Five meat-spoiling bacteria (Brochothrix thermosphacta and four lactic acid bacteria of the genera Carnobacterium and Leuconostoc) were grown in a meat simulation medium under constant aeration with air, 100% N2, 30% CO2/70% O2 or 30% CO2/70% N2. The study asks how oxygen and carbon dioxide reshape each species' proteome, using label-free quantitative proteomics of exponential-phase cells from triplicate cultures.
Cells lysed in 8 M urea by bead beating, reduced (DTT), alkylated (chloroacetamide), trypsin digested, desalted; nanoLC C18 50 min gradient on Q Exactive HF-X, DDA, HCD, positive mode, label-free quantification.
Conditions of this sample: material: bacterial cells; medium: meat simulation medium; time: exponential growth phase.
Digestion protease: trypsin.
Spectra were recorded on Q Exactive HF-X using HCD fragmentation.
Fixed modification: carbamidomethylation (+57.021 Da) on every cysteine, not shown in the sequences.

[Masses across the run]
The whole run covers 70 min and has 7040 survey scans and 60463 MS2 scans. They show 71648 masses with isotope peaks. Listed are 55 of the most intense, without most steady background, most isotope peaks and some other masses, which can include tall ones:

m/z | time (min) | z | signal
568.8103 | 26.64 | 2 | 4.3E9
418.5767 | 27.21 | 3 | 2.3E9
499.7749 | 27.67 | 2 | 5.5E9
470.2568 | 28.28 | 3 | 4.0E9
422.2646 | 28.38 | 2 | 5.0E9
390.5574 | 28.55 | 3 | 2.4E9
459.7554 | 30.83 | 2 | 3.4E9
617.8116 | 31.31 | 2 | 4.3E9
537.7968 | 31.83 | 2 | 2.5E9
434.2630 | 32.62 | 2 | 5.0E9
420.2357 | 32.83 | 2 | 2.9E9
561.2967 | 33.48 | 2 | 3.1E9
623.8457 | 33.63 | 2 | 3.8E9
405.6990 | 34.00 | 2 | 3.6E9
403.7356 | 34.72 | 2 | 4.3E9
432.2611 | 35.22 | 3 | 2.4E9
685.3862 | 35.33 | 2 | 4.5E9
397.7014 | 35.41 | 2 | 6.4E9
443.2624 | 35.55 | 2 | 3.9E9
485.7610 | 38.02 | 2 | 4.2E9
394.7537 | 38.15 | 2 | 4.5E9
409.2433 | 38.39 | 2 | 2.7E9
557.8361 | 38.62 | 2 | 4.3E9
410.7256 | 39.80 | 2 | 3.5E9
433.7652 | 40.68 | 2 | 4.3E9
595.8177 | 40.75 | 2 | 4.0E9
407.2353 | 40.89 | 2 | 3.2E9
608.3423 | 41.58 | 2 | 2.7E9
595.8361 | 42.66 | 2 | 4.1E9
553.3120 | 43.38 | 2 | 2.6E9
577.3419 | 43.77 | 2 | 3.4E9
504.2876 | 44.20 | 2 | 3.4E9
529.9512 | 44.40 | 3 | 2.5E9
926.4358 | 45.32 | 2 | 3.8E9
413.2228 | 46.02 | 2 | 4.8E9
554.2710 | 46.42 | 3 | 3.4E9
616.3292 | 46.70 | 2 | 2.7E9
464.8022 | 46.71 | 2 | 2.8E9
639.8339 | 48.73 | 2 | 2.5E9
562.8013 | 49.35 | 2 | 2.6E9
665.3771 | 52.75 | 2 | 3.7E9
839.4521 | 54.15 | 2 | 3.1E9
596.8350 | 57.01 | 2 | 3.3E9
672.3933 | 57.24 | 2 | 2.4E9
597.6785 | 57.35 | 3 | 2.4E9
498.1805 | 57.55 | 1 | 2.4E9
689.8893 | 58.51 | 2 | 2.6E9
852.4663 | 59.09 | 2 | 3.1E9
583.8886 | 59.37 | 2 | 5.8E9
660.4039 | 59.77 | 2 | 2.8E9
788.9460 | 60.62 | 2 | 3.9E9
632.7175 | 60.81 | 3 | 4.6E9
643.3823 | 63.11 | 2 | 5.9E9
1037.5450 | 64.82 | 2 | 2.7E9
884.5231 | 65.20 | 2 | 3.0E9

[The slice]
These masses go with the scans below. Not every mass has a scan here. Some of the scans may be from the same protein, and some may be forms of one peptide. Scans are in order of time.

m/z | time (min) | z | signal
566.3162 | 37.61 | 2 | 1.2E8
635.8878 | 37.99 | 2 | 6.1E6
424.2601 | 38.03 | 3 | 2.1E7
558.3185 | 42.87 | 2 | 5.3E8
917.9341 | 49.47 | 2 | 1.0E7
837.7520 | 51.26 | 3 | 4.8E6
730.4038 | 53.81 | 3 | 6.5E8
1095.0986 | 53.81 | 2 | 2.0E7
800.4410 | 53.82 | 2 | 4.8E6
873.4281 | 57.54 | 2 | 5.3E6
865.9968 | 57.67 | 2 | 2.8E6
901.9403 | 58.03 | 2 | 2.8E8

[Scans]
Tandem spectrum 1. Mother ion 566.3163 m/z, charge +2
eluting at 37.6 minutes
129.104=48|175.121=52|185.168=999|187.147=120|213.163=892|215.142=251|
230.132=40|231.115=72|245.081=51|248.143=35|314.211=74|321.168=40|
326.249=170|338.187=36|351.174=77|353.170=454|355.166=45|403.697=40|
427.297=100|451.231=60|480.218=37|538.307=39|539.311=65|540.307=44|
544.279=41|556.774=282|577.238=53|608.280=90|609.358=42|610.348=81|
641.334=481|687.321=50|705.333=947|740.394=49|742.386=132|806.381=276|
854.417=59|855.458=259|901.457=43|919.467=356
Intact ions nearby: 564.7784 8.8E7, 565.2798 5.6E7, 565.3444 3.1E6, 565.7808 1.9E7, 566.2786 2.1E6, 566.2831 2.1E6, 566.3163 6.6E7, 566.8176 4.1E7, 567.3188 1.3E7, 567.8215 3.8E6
Identified fragments:
351.17,y3
480.22,y4
608.28,y6
705.33,y7
353.17,y7^2
806.38,y8
403.70,y8^2
919.47,y9
213.16,b2
326.25,b3
427.30,b4
129.10,y1-H2O
544.28,y6-CH4SO
641.33,y7-CH4SO
687.32,y7-H2O
321.17,y7-CH4SO^2
742.39,y8-CH4SO
901.46,y9-H2O
451.23,y9-H2O^2
185.17,a2
187.15,internal LT-CO
215.14,internal LT
314.21,internal VLT
355.17,internal PGAE
Proposed peptide: LVLTPGAEGM[Oxidation]K (confidence 99%)

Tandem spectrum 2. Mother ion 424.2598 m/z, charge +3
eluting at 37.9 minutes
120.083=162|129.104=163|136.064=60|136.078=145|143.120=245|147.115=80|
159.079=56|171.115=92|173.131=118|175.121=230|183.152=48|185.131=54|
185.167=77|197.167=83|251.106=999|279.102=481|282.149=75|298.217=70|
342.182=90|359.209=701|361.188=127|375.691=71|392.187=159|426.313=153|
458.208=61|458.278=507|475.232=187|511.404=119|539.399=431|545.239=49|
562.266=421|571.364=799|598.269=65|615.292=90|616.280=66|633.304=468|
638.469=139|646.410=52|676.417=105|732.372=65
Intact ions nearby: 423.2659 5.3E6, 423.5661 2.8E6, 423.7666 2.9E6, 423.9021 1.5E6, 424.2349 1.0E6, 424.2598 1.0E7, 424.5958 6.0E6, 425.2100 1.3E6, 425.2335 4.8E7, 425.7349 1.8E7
Identified fragments:
175.12,y1
361.19,y3
475.23,y4
562.27,y5
633.30,y6
732.37,y7
426.31,b4
539.40,b5
638.47,b6
458.21,y4-NH3
545.24,y5-NH3
615.29,y6-H2O
616.28,y6-NH3
511.40,a5
298.22,internal ILA
Proposed peptide: KILAIVASNGER (confidence 99%)

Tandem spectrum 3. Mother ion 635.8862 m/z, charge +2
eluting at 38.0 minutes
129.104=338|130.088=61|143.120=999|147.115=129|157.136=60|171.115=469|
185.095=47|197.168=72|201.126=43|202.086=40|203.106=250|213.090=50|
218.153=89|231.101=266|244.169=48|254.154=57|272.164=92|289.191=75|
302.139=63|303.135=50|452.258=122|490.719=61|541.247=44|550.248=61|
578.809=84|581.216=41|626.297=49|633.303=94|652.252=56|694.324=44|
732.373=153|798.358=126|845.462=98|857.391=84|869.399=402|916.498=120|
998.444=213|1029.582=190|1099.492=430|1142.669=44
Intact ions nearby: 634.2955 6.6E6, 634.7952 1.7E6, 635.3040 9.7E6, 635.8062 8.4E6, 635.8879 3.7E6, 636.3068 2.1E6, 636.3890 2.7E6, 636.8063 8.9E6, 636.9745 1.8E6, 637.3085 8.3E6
Identified fragments:
633.30,y6
732.37,y7
845.46,y8
916.50,y9
1029.58,y10
1142.67,y11
Proposed peptide: KILAIVASNGER (confidence 90%)

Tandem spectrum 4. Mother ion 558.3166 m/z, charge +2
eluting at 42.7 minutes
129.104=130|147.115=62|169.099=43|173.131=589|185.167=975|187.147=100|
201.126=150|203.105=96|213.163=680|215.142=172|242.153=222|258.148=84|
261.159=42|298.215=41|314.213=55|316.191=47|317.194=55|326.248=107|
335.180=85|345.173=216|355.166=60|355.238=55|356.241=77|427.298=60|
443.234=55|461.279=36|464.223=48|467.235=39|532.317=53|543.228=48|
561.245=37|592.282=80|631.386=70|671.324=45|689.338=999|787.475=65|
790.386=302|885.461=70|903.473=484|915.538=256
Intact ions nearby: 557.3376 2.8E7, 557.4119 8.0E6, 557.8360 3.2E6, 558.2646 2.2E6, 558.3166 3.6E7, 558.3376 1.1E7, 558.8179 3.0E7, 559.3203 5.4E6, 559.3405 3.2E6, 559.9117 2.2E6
Against scan 1, this peptide measures about 16.00 Da lighter. Shared peaks include scan 1's b2, b3 and b4. Moved by the same mass, divided by the ion's charge: scan 1's y3 to 335.18, y4 to 464.22, y6 to 592.28, y7 to 689.34, y7^2 to 345.17.
Identified fragments:
147.12,y1
335.18,y3
464.22,y4
592.28,y6
689.34,y7
345.17,y7^2
790.39,y8
903.47,y9
213.16,b2
326.25,b3
427.30,b4
129.10,y1-H2O
671.32,y7-H2O
885.46,y9-H2O
443.23,y9-H2O^2
185.17,a2
187.15,internal LT-CO
215.14,internal LT
314.21,internal VLT
355.17,internal PGAE
543.23,internal PGAEGM
Proposed peptide: LVLTPGAEGMK (confidence 99%)

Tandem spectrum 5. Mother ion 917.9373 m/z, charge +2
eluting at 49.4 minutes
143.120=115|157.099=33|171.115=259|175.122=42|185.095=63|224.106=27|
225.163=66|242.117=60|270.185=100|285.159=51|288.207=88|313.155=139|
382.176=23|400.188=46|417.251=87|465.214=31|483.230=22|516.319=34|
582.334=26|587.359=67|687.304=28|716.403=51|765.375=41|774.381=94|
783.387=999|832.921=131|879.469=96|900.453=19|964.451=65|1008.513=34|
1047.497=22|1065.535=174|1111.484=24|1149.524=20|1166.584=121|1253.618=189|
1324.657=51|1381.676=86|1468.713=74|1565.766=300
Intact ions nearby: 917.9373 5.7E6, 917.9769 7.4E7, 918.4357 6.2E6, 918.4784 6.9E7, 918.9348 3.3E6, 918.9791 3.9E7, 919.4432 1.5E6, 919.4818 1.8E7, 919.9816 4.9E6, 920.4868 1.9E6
Identified fragments:
175.12,y1
417.25,y3
964.45,y8
1111.48,y9
Proposed peptide: GYASVFVM[Oxidation]PDTM[Oxidation]SIER (confidence 90%)

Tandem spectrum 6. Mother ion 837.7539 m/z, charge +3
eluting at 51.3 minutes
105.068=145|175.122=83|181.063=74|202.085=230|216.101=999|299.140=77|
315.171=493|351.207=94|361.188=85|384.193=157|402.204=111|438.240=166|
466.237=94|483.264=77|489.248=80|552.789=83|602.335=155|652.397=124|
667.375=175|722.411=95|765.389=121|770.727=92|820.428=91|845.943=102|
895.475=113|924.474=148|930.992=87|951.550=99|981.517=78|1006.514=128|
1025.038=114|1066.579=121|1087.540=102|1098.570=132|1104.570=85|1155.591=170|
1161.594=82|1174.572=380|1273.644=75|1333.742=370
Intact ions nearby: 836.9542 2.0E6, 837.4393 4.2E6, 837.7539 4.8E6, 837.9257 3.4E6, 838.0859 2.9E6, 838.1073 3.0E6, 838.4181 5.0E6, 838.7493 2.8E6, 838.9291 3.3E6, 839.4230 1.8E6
Identified fragments:
466.24,y4
765.39,y7
1104.57,y10
552.79,y10^2
1161.59,y11
1006.51,y19^2
1155.59,y22^2
770.73,y22^3
202.09,b2
299.14,b3
1087.54,y10-NH3
Proposed peptide: SNPSNPAIHETTTGPEILADFGDK (confidence 90%)

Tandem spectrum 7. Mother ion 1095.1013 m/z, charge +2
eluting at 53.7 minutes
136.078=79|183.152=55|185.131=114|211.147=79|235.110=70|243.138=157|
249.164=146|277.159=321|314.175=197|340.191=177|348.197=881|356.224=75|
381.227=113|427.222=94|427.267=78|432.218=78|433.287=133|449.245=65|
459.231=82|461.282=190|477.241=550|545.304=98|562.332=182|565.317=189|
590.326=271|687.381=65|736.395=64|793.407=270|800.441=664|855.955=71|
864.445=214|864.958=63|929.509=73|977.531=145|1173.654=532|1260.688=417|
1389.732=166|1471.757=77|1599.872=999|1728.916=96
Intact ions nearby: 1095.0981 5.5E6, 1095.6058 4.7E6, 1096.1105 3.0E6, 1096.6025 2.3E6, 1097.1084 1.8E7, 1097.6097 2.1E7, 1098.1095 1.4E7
Identified fragments:
381.23,y3
565.32,y5
793.41,y8
864.45,y9
977.53,y10
1173.65,y12
1260.69,y13
1389.73,y14
1599.87,y16
800.44,y16^2
1728.92,y17
864.96,y17^2
277.16,b2
348.20,b3
461.28,b4
590.33,b5
687.38,b6
929.51,b8
855.96,y17-H2O^2
249.16,a2
433.29,a4
562.33,a5
183.15,internal PL-CO
185.13,internal AL
211.15,internal PL
235.11,internal YA
243.14,internal LE
314.18,internal ALE
340.19,internal LEP
427.22,internal PLES
477.24,internal YALE
136.08,imm(Y)
Proposed peptide: IYALEPLESPVLAGGNPSPHK (confidence 99%)

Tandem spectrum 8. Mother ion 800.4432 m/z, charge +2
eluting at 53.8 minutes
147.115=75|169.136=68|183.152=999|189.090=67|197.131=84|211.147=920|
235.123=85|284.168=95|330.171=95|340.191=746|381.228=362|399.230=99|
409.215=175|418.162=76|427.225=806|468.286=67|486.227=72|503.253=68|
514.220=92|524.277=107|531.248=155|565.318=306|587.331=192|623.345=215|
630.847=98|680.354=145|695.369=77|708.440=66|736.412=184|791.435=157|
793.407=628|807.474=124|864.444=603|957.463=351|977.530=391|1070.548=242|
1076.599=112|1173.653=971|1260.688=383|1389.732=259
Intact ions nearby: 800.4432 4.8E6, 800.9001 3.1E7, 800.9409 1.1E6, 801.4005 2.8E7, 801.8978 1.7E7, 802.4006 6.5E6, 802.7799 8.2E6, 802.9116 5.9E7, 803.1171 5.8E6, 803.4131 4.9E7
Compared with scan 7, the neutral mass is about 589.32 Da lighter. The two peak together, so the shorter may have broken off the longer in the ion source. Shared peaks include scan 7's y3, y5, y8, y9, y10, y12, y13 and y14. Shifted by that mass: scan 7's b8 to 340.19 (b3 here).
Identified fragments:
147.12,y1
381.23,y3
565.32,y5
793.41,y8
864.44,y9
977.53,y10
1076.60,y11
1173.65,y12
587.33,y12^2
1260.69,y13
630.85,y13^2
1389.73,y14
695.37,y14^2
211.15,b2
340.19,b3
427.23,b4
524.28,b5
623.35,b6
807.47,b8
409.22,b4-H2O
183.15,a2
399.23,a4
791.44,p-H2O^2
169.14,internal PV-CO
197.13,internal PV
235.12,internal PH
330.17,internal LES
Proposed peptide: PLESPVLAGGNPSPHK (confidence 99%)

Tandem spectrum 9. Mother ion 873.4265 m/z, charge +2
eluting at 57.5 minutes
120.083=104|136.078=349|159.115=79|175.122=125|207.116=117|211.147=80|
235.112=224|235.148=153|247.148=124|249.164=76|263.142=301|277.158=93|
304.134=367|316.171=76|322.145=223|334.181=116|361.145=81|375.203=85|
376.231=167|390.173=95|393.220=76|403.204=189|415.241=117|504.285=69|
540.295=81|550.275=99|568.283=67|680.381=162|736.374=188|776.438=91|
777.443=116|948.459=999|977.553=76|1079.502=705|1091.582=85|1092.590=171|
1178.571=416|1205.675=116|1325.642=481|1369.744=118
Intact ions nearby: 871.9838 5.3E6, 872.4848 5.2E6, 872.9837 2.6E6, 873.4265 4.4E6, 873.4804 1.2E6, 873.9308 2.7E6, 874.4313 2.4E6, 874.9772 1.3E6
Identified fragments:
175.12,y1
504.29,y4
736.37,y6
948.46,y8
1079.50,y9
1178.57,y10
1325.64,y11
235.11,b2
322.15,b3
568.28,b5
304.13,b3-H2O
403.20,b4-H2O
550.28,b5-H2O
207.12,a2
247.15,internal VF
316.17,internal SVF-H2O
334.18,internal SVF
120.08,imm(F)
136.08,imm(Y)
Proposed peptide: YASVFVMPDTMSIER (confidence 99%)

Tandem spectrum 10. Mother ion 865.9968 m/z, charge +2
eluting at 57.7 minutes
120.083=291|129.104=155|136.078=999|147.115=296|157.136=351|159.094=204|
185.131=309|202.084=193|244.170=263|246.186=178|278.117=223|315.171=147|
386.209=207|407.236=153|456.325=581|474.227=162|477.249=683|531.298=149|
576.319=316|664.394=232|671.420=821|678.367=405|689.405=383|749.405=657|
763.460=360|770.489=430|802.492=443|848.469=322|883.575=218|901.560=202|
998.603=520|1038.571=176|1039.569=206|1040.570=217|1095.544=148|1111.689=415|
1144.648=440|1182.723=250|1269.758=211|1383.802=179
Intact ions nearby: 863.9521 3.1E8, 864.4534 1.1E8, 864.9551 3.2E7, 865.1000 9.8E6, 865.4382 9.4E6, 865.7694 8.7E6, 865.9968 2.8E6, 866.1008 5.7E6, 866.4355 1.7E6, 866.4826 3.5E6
Identified fragments:
147.12,y1
246.19,y2
456.33,y4
671.42,y7
770.49,y8
883.58,y9
998.60,y10
1111.69,y11
1182.72,y12
1269.76,y13
1383.80,y14
185.13,b2
129.10,y1-H2O
157.14,a2
278.12,internal YN
386.21,internal NSAL
136.08,imm(Y)
Proposed peptide: AIYNSALDLVGGTPIVK (confidence 90%)
Apparently also in the isolation window: SNLVHLVWNDGTYDMVAFQQQK (3+), giving b2 202.08, b3 315.17, y4 531.30, y5 678.37, y6 749.41, b7 763.46

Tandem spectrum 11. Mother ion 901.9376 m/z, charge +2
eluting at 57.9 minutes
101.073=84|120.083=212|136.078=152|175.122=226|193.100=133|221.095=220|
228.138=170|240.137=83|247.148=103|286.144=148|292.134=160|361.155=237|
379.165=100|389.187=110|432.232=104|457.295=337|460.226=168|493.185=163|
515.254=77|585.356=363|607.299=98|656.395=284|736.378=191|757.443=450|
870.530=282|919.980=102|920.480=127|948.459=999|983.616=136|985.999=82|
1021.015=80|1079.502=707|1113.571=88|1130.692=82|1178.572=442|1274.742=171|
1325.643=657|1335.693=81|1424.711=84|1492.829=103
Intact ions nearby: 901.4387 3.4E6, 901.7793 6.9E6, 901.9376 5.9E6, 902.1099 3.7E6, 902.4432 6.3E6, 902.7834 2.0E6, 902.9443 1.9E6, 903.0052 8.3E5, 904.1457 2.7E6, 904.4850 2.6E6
Compared with scan 9, the neutral mass is about 57.02 Da heavier. The peaks in common include scan 9's y1, y6, y8, y9, y10 and y11. Moved by the same mass: that scan's b2 to 292.13 (b3 here), b3 to 379.17 (b4 here).
Identified fragments:
175.12,y1
736.38,y6
948.46,y8
1079.50,y9
1178.57,y10
1325.64,y11
1424.71,y12
221.10,b2
292.13,b3
379.17,b4
361.16,b4-H2O
460.23,b5-H2O
607.30,b6-H2O
193.10,a2
247.15,internal VF
120.08,imm(F)
136.08,imm(Y)
Proposed peptide: GYASVFVMPDTMSIER (confidence 99%)
Apparently also in the isolation window: ADVQTM[Oxidation]AMGM[Oxidation]AASMGSFLLTAGAPGKR (3+), giving b3 286.14, y4 457.30, b5 515.25, y6 585.36, y7 656.40, y8 757.44, y9 870.53, y10 983.62, y11 1130.69, y13 1274.74

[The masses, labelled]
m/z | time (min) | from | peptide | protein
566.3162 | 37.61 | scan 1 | LVLTPGAEGM[Oxidation]K | cysK
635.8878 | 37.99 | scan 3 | KILAIVASNGER | cysK
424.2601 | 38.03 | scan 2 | KILAIVASNGER | cysK
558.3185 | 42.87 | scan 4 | LVLTPGAEGMK | cysK
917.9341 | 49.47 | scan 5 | GYASVFVM[Oxidation]PDTM[Oxidation]SIER | cysK
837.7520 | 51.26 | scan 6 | SNPSNPAIHETTTGPEILADFGDK | cysK
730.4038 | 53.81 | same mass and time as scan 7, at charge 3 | IYALEPLESPVLAGGNPSPHK | cysK
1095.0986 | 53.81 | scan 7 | IYALEPLESPVLAGGNPSPHK | cysK
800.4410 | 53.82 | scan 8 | PLESPVLAGGNPSPHK | cysK
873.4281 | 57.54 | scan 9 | YASVFVMPDTMSIER | cysK
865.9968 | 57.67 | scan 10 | AIYNSALDLVGGTPIVK | cysK
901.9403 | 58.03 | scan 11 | GYASVFVMPDTMSIER | cysK

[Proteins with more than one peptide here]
- Scans 1, 2, 3, 4, 5, 6, 7, 8, 9, 10 and 11: 8 peptides of Cysteine synthase (cysK, A0A1D2L0I8). These scans cover residues 2-18, 87-102, 113-123, 145-168, 199-219 and 286-297 of its 310 residues.